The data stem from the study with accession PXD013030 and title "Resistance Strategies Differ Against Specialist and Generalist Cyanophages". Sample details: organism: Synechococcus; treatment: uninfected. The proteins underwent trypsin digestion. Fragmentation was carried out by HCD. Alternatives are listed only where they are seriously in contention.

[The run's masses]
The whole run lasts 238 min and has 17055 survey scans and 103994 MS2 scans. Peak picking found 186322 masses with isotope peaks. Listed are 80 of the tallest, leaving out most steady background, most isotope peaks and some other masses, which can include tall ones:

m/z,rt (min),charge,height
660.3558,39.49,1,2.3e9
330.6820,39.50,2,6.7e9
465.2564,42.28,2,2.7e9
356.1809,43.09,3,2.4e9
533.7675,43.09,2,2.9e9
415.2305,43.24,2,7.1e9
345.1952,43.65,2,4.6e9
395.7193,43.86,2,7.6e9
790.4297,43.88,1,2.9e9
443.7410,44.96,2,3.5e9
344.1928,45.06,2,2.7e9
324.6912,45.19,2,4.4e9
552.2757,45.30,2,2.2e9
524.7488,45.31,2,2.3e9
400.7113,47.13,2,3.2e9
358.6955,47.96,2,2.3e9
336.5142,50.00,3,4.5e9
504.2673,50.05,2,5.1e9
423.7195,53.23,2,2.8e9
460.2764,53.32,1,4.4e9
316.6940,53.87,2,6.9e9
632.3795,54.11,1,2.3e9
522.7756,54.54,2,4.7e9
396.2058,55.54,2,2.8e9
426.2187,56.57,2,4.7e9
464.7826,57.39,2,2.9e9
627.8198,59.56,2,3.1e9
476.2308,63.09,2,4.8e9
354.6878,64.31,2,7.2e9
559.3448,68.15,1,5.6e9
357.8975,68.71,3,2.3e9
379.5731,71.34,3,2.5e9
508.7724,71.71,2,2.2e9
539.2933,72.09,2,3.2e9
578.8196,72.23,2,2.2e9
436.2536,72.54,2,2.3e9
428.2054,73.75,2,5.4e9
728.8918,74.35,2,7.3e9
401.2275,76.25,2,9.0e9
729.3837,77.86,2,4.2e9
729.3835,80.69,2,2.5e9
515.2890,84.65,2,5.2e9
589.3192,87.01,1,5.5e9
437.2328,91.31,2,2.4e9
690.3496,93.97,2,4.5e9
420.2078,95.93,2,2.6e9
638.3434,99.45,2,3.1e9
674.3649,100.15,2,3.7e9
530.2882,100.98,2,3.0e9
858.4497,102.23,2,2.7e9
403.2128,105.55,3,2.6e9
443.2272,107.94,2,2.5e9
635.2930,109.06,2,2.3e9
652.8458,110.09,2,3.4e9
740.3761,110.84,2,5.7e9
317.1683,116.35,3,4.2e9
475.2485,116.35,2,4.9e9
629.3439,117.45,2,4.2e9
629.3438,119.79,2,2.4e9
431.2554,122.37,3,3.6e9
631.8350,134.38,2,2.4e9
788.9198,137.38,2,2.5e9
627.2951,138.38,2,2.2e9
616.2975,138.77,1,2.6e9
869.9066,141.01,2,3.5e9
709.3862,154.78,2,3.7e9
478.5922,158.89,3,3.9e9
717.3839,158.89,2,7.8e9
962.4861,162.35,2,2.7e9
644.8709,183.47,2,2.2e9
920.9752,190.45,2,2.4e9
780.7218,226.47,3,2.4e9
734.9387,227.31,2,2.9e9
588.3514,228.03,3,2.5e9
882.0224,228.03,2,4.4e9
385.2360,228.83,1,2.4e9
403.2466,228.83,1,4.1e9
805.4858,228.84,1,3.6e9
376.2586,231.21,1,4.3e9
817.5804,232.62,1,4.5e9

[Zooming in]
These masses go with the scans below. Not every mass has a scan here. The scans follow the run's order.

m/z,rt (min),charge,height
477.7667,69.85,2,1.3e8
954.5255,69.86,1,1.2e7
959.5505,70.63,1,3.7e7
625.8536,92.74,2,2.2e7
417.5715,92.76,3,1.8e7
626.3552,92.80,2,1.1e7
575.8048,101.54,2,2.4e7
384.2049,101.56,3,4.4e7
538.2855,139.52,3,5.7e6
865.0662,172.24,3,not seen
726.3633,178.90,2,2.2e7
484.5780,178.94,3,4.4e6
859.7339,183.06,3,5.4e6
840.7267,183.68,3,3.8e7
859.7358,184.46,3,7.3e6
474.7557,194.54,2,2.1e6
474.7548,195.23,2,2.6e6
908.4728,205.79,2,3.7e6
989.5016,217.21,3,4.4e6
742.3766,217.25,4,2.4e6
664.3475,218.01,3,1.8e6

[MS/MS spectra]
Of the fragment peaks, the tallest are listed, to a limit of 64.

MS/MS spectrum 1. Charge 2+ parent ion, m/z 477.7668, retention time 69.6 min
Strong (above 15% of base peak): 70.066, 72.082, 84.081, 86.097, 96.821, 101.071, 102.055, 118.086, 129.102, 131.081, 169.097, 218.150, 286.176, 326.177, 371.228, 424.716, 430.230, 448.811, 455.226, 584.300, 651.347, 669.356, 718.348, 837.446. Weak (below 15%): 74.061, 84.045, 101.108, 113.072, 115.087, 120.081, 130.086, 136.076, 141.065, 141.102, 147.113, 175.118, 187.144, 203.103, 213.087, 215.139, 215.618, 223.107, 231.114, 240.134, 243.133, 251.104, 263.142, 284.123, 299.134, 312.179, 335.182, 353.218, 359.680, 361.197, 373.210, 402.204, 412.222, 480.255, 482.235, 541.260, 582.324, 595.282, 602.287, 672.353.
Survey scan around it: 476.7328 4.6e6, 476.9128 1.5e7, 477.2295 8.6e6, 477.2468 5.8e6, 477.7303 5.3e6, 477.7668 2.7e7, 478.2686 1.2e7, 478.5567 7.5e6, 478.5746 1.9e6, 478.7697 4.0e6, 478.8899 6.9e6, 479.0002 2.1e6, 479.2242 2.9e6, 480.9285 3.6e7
Marked peaks:
70.066,P immonium
72.082,V immonium
84.045,E-H2O immonium
84.081,K-NH3 immonium
86.097,L/I immonium
101.108,a1
102.055,E immonium
118.086,y1
141.102,internal PA-CO
169.097,internal PA
215.139,internal EL-CO
240.134,b2-H2O
243.133,internal EL
286.176,y3
299.134,internal PNS
326.177,b6-H2O++
335.182,b6++
353.218,b3-H2O
371.228,b3
373.210,y4
412.222,internal LPNS
582.324,b5
584.300,y6
651.347,b6-H2O
669.356,b6
837.446,b8
First choice: KELPNSPAV
How sure: 0.99

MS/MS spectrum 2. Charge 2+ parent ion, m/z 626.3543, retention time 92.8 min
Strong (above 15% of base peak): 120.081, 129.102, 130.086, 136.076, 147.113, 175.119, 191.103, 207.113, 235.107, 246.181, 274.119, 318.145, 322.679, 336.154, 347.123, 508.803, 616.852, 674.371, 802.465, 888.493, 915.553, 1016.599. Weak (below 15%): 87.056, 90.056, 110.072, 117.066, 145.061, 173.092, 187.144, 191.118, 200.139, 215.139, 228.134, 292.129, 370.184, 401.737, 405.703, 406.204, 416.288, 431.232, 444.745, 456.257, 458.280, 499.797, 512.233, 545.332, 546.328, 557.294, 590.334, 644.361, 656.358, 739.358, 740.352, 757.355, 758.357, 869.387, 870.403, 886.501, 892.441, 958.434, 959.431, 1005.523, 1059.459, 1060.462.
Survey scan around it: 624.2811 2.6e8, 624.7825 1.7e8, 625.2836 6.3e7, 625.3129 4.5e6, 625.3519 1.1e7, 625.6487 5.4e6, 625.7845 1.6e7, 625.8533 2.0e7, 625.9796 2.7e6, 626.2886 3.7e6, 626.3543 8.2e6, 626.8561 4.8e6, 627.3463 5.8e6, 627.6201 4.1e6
Marked peaks:
129.102,y1-H2O
130.086,y1-NH3
136.076,Y immonium
147.113,y1
187.144,internal TL-CO
207.113,a2
215.139,internal TL
235.107,b2
246.181,y2
318.145,b3-H2O
336.154,b3
401.737,y7++
416.288,y4
431.232,b4-H2O
458.280,y8++
499.797,y9-H2O++
508.803,y9++
545.332,y5
590.334,y10++
616.852,prec-H2O++
656.358,y6-H2O
674.371,y6
802.465,y7
892.441,b8
915.553,y8
1005.523,b9
1016.599,y9
First choice: AYTLKEEGIVK selected as M+1
How sure: 0.99

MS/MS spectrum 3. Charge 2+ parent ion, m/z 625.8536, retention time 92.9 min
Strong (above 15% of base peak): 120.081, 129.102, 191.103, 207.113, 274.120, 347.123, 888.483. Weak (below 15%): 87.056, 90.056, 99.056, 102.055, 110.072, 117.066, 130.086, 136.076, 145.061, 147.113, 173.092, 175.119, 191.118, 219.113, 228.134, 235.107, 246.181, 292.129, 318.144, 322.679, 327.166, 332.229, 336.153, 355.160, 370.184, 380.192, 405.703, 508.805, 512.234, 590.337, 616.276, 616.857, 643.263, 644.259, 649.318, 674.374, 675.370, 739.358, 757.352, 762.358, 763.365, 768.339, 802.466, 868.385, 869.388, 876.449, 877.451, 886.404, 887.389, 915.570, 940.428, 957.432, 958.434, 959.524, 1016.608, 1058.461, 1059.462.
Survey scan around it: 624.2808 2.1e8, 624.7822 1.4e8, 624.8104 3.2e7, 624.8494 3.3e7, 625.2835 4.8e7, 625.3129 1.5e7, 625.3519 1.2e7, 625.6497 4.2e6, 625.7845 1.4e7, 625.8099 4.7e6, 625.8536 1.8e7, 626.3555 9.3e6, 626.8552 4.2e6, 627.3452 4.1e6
Marked peaks:
102.055,E immonium
129.102,y1-H2O
130.086,y1-NH3
136.076,Y immonium
147.113,y1
207.113,a2
235.107,b2
246.181,y2
318.144,b3-H2O
336.153,b3
508.805,y9++
590.337,y10++
616.857,prec-H2O++
674.374,y6
802.466,y7
1016.608,y9
First choice: AYTLKEEGIVK
How sure: 0.99

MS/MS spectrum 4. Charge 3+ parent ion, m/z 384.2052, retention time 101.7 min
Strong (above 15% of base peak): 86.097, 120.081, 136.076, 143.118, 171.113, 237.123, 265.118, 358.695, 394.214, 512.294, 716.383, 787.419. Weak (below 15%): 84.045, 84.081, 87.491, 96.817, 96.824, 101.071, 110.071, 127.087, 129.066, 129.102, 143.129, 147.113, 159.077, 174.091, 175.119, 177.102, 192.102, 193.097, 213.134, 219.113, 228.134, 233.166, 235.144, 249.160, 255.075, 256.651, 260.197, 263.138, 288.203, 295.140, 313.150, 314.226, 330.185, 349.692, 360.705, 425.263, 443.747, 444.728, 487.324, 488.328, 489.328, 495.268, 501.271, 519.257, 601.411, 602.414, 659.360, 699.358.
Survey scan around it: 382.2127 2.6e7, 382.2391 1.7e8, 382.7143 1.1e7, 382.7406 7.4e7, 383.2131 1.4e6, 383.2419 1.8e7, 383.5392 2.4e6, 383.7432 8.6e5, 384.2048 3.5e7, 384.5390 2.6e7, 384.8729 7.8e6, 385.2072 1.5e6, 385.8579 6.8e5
Marked peaks:
86.097,L/I immonium
101.071,internal AG-CO
110.071,H immonium
120.081,F immonium
129.066,internal AG
136.076,Y immonium
143.118,internal VA-CO
171.113,internal VA
175.119,y1
213.134,y3++
228.134,internal VAG
235.144,internal YV-CO
237.123,a2
256.651,y4++
263.138,internal YV
265.118,b2
288.203,y2
330.185,y5++
349.692,y6-H2O++
358.695,y6++
394.214,y7++
425.263,y3
443.747,y8++
495.268,y4-NH3
512.294,y4
659.360,y5
699.358,y6-NH3
716.383,y6
787.419,y7
First choice: TYVAGFSHLR
How sure: 0.99

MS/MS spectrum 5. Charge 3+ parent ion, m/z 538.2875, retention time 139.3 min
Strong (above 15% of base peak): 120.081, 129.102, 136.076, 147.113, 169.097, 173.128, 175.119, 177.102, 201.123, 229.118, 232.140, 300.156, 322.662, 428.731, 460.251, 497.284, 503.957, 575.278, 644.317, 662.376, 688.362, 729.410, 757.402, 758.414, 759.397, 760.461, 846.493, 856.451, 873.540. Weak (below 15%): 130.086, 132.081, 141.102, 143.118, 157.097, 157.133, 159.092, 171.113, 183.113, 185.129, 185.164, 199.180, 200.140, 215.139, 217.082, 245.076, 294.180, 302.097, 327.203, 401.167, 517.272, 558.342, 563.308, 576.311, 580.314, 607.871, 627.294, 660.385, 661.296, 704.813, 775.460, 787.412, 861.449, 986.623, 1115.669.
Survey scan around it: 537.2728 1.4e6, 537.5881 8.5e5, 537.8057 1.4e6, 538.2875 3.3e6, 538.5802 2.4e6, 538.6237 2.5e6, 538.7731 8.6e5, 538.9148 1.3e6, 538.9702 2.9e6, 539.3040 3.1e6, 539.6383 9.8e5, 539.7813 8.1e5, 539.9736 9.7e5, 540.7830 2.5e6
Marked peaks:
120.081,b2-NH3++
175.119,y1
232.140,y2
300.156,internal ALD
322.662,b6++
401.167,internal DLDG
428.731,y8++
460.251,y4
497.284,b5
575.278,y5
627.294,b6-NH3
644.317,b6
688.362,y6
729.410,a7
757.402,b7
759.397,y7
856.451,y8
First choice: RVPSGM[Oxidation]LPALDLDGR
How sure: 0.99

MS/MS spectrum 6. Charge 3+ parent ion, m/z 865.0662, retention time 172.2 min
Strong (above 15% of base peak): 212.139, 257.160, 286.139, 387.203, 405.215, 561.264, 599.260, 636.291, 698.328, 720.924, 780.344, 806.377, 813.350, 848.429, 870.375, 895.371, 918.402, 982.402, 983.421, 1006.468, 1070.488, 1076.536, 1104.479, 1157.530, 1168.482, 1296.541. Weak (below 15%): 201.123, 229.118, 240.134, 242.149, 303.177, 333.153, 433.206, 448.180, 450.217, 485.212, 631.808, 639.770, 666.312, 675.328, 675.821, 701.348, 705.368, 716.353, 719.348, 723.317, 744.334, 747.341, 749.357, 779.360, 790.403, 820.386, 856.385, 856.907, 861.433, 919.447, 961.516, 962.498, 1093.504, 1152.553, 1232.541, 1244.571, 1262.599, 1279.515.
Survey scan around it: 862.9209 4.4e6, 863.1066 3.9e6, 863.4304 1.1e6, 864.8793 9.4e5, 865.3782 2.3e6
Marked peaks:
240.134,b2-NH3
257.160,b2
286.139,internal LGD
485.212,y3
599.260,y4
631.808,b11++
666.312,b12-H2O++
675.328,b12++
698.328,y5
701.348,b6
749.357,y6-CH4SO
806.377,y7-CH4SO
813.350,y6
848.429,b7
870.375,y7
961.516,b8
1070.488,y9
1076.536,b9
1157.530,y10
1244.571,y11
1262.599,b11
First choice: [Carbamidomethyl]-AKPAEFFLDADSSSSLGDVNYM[Oxidation]R
How sure: 0.40
Alternatives: AK[Carbamidomethyl]PAEFFLDADSSSSLGDVNYM[Oxidation]R (0.30)
The doubt is over which residue is modified.

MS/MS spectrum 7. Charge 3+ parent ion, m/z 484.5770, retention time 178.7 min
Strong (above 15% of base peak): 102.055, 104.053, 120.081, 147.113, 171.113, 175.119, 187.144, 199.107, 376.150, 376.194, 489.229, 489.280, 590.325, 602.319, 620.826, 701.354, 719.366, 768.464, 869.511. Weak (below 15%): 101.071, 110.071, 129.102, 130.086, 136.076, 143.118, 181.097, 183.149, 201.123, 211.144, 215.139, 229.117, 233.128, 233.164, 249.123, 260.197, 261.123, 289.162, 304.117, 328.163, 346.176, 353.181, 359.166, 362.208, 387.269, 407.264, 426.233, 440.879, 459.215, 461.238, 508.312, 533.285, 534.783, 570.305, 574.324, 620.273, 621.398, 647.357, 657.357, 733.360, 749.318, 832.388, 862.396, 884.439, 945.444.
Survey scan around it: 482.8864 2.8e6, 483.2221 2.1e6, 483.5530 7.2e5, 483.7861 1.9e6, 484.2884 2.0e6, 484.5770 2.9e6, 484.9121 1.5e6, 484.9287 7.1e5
Marked peaks:
102.055,E immonium
104.053,M immonium
136.076,Y immonium
175.119,y1
183.149,a2
211.144,b2
289.162,y2
359.166,y3-NH3
376.150,internal PYD
376.194,y3
461.238,a4
489.229,b4
489.280,y4
574.324,a5
590.325,y5
602.319,b5
620.273,internal PYDLM
701.354,y6-H2O
719.366,y6
733.360,b6
749.318,internal PYDLME
832.388,y7-H2O
862.396,b7
945.444,b8-H2O
First choice: LPYDLMETISNR
How sure: 0.99

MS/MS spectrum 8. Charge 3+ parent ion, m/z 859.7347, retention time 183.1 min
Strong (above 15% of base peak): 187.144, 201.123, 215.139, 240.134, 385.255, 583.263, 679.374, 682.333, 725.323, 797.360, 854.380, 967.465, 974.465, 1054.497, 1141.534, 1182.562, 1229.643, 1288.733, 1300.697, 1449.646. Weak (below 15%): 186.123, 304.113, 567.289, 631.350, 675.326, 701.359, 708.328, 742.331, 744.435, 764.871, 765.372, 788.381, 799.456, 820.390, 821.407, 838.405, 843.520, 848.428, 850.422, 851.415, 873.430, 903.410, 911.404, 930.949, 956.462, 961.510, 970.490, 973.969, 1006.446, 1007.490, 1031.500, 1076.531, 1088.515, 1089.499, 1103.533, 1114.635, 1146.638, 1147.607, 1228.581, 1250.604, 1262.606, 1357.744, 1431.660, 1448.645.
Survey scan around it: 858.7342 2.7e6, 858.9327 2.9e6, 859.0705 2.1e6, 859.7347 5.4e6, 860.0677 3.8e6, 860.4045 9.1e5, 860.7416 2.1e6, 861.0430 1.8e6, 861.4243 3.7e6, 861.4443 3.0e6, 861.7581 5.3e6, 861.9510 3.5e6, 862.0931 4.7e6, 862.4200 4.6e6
Marked peaks:
240.134,b2-NH3
583.263,y4
675.326,b12++
682.333,y5
701.359,b6
742.331,y14-H2O++
797.360,y6
848.428,b7
854.380,y7
961.510,b8
967.465,y8
1054.497,y9
1076.531,b9
1141.534,y10
1262.606,b11
First choice: [Carbamidomethyl]-AKPAEFFLDADSSSSLGDVNYMR
How sure: 0.45
Alternatives: AK[Carbamidomethyl]PAEFFLDADSSSSLGDVNYMR (0.20)
The doubt is over which residue is modified.

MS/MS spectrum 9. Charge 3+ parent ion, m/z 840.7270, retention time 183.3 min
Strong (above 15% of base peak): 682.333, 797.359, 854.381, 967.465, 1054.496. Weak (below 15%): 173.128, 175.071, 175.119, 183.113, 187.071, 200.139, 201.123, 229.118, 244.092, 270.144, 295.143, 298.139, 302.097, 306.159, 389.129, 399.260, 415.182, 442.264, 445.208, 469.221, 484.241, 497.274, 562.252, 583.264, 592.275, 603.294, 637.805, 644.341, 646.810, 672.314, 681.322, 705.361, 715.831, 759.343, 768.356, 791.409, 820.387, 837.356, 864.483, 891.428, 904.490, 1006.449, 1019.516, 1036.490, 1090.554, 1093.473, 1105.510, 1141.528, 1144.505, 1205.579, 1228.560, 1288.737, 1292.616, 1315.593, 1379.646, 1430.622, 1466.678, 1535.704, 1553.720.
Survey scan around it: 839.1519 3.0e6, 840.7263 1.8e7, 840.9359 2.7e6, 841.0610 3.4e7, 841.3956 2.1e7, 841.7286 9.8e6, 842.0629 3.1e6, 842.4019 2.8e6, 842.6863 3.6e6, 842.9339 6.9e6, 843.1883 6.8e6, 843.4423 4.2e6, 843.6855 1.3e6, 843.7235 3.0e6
Marked peaks:
173.128,internal SL-CO
175.071,internal SS
175.119,y1
183.113,b2-NH3
187.071,internal DA
200.139,b2
201.123,internal SL
229.118,internal LD
295.143,internal FF
298.139,internal PAE
302.097,internal DAD
306.159,y2
389.129,internal DADS
415.182,internal LDAD
445.208,internal PAEF
469.221,y3
484.241,y8++
497.274,b5
583.264,y4
592.275,internal PAEFF
603.294,b11++
637.805,b12-H2O++
644.341,b6
646.810,b12++
681.322,b13-H2O++
682.333,y5
705.361,internal PAEFFL
768.356,b15-H2O++
791.409,b7
797.359,y6
837.356,y7-NH3
854.381,y7
904.490,b8
967.465,y8
1019.516,b9
1036.490,y9-H2O
1054.496,y9
1090.554,b10
1141.528,y10
1205.579,b11
1228.560,y11
1292.616,b12
1315.593,y12
1379.646,b13
1430.622,y13
1466.678,b14
1535.704,b15-H2O
1553.720,b15
First choice: AKPAEFFLDADSSSSLGDVNYMR
How sure: 0.99

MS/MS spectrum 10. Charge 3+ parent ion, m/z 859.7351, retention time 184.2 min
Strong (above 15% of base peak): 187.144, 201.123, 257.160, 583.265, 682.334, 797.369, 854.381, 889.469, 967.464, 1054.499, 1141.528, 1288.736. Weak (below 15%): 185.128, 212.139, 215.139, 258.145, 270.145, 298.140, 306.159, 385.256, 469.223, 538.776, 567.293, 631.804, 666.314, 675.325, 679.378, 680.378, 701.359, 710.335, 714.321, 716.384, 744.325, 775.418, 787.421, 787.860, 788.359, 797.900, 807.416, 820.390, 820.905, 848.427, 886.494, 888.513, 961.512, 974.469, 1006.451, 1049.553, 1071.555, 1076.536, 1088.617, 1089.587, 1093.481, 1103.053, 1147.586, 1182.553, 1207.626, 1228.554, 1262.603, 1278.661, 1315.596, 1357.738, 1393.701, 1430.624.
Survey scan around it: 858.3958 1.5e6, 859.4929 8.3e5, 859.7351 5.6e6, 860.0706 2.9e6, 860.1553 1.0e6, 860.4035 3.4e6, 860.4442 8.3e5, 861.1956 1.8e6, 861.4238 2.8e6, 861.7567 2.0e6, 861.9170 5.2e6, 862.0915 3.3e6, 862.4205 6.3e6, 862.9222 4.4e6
Marked peaks:
201.123,internal SL
257.160,b2
258.145,internal SLG
298.140,internal PAE
306.159,y2
469.223,y3
538.776,b9++
583.265,y4
631.804,b11++
666.314,b12-H2O++
675.325,b12++
682.334,y5
701.359,b6
848.427,b7
854.381,y7
961.512,b8
967.464,y8
1054.499,y9
1076.536,b9
1141.528,y10
1147.586,b10
1228.554,y11
1262.603,b11
1315.596,y12
1430.624,y13
First choice: [Carbamidomethyl]-AKPAEFFLDADSSSSLGDVNYMR
How sure: 0.45
Alternatives: AK[Carbamidomethyl]PAEFFLDADSSSSLGDVNYMR (0.25)
The doubt is over which residue is modified.

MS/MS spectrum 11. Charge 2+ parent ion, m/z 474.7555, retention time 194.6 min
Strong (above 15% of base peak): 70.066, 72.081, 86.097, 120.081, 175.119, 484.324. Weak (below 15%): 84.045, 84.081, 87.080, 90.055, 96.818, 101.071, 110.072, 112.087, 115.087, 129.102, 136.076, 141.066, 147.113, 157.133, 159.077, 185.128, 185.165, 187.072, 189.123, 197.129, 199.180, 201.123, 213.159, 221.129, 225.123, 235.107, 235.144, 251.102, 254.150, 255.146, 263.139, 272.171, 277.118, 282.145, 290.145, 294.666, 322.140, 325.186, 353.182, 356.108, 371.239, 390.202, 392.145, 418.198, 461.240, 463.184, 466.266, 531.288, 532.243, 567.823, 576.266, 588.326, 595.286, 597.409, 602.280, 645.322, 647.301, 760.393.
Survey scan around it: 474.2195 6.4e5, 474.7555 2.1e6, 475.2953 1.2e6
Marked peaks:
72.081,V immonium
84.045,E-H2O immonium
86.097,L/I immonium
90.055,y1
120.081,F immonium
157.133,internal LA-CO
159.077,a2
185.128,internal LA
185.165,internal LV-CO
187.072,b2
189.123,y2
213.159,internal LV
277.118,internal FE
390.202,internal FEL
392.145,internal DFE
461.240,internal FELA
463.184,b4
576.266,b5
647.301,b6
760.393,b7
First choice: ADFELALVA
How sure: 0.99

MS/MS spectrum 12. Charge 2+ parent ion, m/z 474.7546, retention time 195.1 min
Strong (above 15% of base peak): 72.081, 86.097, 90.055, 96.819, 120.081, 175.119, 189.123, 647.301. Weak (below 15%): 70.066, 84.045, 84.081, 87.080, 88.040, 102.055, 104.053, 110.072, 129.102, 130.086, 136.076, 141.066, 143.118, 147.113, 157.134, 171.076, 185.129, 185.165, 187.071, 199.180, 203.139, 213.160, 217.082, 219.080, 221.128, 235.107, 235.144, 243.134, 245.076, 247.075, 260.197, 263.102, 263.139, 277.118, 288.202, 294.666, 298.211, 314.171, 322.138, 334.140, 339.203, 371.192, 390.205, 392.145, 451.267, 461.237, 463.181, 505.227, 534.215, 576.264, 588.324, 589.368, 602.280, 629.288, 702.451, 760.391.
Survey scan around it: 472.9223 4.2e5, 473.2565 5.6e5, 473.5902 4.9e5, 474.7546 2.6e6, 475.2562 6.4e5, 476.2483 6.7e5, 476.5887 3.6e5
The same precursor as scan 11. Recurring here: scan 11's b2, b4, b5, b6, b7, y1 and y2.
Marked peaks:
72.081,V immonium
84.045,E-H2O immonium
86.097,L/I immonium
88.040,D immonium
90.055,y1
102.055,E immonium
120.081,F immonium
157.134,internal LA-CO
185.129,internal LA
185.165,internal LV-CO
187.071,b2
189.123,y2
213.160,internal LV
235.107,internal DF-CO
243.134,internal EL
263.102,internal DF
277.118,internal FE
298.211,internal LAL
314.171,internal ELA
334.140,b3
390.205,internal FEL
392.145,internal DFE
461.237,internal FELA
463.181,b4
505.227,internal DFEL
576.264,b5
629.288,b6-H2O
647.301,b6
760.391,b7
First choice: ADFELALVA
How sure: 0.99

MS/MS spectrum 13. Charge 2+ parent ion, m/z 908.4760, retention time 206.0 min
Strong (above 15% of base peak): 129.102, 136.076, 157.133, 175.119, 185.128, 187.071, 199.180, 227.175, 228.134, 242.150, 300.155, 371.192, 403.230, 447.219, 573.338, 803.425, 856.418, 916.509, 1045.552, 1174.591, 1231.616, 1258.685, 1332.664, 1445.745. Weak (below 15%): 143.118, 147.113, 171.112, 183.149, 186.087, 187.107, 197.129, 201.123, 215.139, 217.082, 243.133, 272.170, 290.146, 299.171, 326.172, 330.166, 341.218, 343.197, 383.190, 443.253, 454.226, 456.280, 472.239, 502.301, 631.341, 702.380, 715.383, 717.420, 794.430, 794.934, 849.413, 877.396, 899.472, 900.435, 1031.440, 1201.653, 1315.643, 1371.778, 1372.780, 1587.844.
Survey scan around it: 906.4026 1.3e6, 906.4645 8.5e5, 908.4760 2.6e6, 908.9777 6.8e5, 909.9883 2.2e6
Marked peaks:
143.118,internal LG-CO
157.133,a2
171.112,internal LG
175.119,y1
185.128,b2
187.071,internal GE
197.129,internal IT-H2O
215.139,internal IT
242.150,b3
243.133,internal EI
290.146,y2
300.155,internal LGE
343.197,a4
371.192,b4
403.230,y3
502.301,y4
573.338,y5
702.380,y6
803.425,y7
899.472,prec-H2O++
900.435,b9
916.509,y8
1045.552,y9
1174.591,y10
1231.616,y11
1315.643,y12-NH3
1332.664,y12
1445.745,y13
First choice: ALGEITGEELTEAVLDR
How sure: 0.90

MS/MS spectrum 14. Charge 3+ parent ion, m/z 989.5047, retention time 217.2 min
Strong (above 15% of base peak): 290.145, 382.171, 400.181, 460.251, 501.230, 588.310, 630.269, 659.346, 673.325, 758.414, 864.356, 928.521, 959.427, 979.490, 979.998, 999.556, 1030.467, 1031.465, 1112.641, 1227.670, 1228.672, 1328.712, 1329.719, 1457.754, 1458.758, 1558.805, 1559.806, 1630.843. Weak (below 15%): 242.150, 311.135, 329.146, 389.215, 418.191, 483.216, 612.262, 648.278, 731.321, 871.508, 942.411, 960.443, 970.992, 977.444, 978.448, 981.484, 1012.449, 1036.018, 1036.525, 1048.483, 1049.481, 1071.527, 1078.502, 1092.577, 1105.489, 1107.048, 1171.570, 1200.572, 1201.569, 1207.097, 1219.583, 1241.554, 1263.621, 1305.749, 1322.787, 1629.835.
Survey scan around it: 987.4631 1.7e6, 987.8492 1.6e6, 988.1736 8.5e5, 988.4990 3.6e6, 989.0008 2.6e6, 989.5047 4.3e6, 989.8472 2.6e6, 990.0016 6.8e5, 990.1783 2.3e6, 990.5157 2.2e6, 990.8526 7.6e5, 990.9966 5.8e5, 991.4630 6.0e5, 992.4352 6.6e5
Marked peaks:
242.150,b2
1036.018,y20++
1036.525,b11-H2O
1071.527,y21++
1107.048,y22++
1171.570,y23++
1207.097,y24++
1263.621,y25++
First choice: LQAQLAEAASAGSQLAAMEVSSHALVQER
How sure: 0.90
Likely interfering peptide: SGTTATETDLAGLVAQAVDR, charge 2, m/z 988.50; its peaks: y2 290.145, y3 389.215, b5 418.191, y4 460.251, y5 588.310, b7 648.278, y6 659.346, y7 758.414, b9 864.356, y9 928.521, b10 977.444, y10 999.556, b11 1048.483, y11 1112.641, y12 1227.670, y13 1328.712, y14 1457.754, y15 1558.805, y16 1629.835

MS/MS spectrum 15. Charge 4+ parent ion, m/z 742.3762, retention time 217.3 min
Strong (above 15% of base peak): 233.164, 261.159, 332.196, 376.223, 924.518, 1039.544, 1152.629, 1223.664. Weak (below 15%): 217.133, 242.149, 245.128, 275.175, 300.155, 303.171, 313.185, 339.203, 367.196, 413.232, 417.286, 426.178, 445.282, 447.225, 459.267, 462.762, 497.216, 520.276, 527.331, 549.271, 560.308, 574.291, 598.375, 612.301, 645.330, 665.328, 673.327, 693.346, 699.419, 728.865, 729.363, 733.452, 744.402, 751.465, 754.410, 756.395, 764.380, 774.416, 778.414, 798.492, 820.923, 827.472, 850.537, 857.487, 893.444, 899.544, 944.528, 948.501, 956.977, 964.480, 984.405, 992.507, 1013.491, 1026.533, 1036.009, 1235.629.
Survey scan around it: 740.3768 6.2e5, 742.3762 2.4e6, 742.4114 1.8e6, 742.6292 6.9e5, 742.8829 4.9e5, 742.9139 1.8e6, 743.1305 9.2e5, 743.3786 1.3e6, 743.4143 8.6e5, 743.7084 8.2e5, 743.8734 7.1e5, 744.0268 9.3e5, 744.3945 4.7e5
Marked peaks:
242.149,b2
313.185,b3
693.346,y12++
728.865,y13++
729.363,y13++ iso1
754.410,b7
764.380,y14++
820.923,y15++
956.977,y18++
992.507,y19++
1026.533,y9
1036.009,y20++
First choice: LQAQLAEAASAGSQLAAMEVSSHALVQER
How sure: 0.90
Likely interfering peptide: FIALDPSGYFLIK, charge 2, m/z 742.41; its peaks: b2 261.159, b3 332.196, b4 445.282, b5 560.308, y8 924.518, b9 964.480, y9 1039.544, y10 1152.629, y11 1223.664

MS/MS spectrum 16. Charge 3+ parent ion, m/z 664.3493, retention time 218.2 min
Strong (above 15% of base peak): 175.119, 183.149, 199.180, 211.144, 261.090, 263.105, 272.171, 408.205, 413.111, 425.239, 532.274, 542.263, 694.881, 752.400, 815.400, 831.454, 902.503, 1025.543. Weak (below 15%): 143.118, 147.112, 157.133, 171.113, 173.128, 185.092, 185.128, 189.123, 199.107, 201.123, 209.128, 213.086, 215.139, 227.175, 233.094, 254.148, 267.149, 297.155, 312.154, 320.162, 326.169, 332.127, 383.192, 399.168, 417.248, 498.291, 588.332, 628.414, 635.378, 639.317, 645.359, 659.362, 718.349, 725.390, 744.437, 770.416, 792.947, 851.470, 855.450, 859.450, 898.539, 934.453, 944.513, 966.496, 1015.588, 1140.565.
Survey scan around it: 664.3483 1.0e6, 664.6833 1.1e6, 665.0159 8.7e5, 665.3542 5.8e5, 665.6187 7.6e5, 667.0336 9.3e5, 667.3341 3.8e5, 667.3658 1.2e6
Marked peaks:
147.112,y1
201.123,y2-NH3
209.128,y4++
233.094,a2
261.090,b2
312.154,internal VDP
326.169,internal DPL
332.127,b3
399.168,internal PWD
408.205,y7++
417.248,y4
425.239,internal PLVD
532.274,y5
542.263,b5
635.378,internal PLPLVD
639.317,b6
718.349,y6
725.390,y13++
752.400,b7
815.400,y7
851.470,b8
966.496,b9
1025.543,y9
1140.565,y10
First choice: MEAPLPLVDPLPWDAQAK
How sure: 0.99

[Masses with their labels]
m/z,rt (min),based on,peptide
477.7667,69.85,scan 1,KELPNSPAV
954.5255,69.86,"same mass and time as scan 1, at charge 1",KELPNSPAV
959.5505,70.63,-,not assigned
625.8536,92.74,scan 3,AYTLKEEGIVK
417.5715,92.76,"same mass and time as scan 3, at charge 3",AYTLKEEGIVK
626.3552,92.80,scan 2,AYTLKEEGIVK selected as M+1
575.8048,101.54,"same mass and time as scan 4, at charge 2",TYVAGFSHLR
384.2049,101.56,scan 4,TYVAGFSHLR
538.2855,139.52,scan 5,RVPSGM[Oxidation]LPALDLDGR
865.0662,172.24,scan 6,[Carbamidomethyl]-AKPAEFFLDADSSSSLGDVNYM[Oxidation]R (only a guess)
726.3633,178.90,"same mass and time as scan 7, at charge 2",LPYDLMETISNR
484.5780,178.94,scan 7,LPYDLMETISNR
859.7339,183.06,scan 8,[Carbamidomethyl]-AKPAEFFLDADSSSSLGDVNYMR (only a guess)
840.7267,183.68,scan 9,AKPAEFFLDADSSSSLGDVNYMR
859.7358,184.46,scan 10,[Carbamidomethyl]-AKPAEFFLDADSSSSLGDVNYMR (only a guess)
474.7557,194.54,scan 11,ADFELALVA
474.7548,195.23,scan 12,ADFELALVA
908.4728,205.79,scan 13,ALGEITGEELTEAVLDR
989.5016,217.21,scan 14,LQAQLAEAASAGSQLAAMEVSSHALVQER
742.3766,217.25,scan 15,LQAQLAEAASAGSQLAAMEVSSHALVQER
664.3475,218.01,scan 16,MEAPLPLVDPLPWDAQAK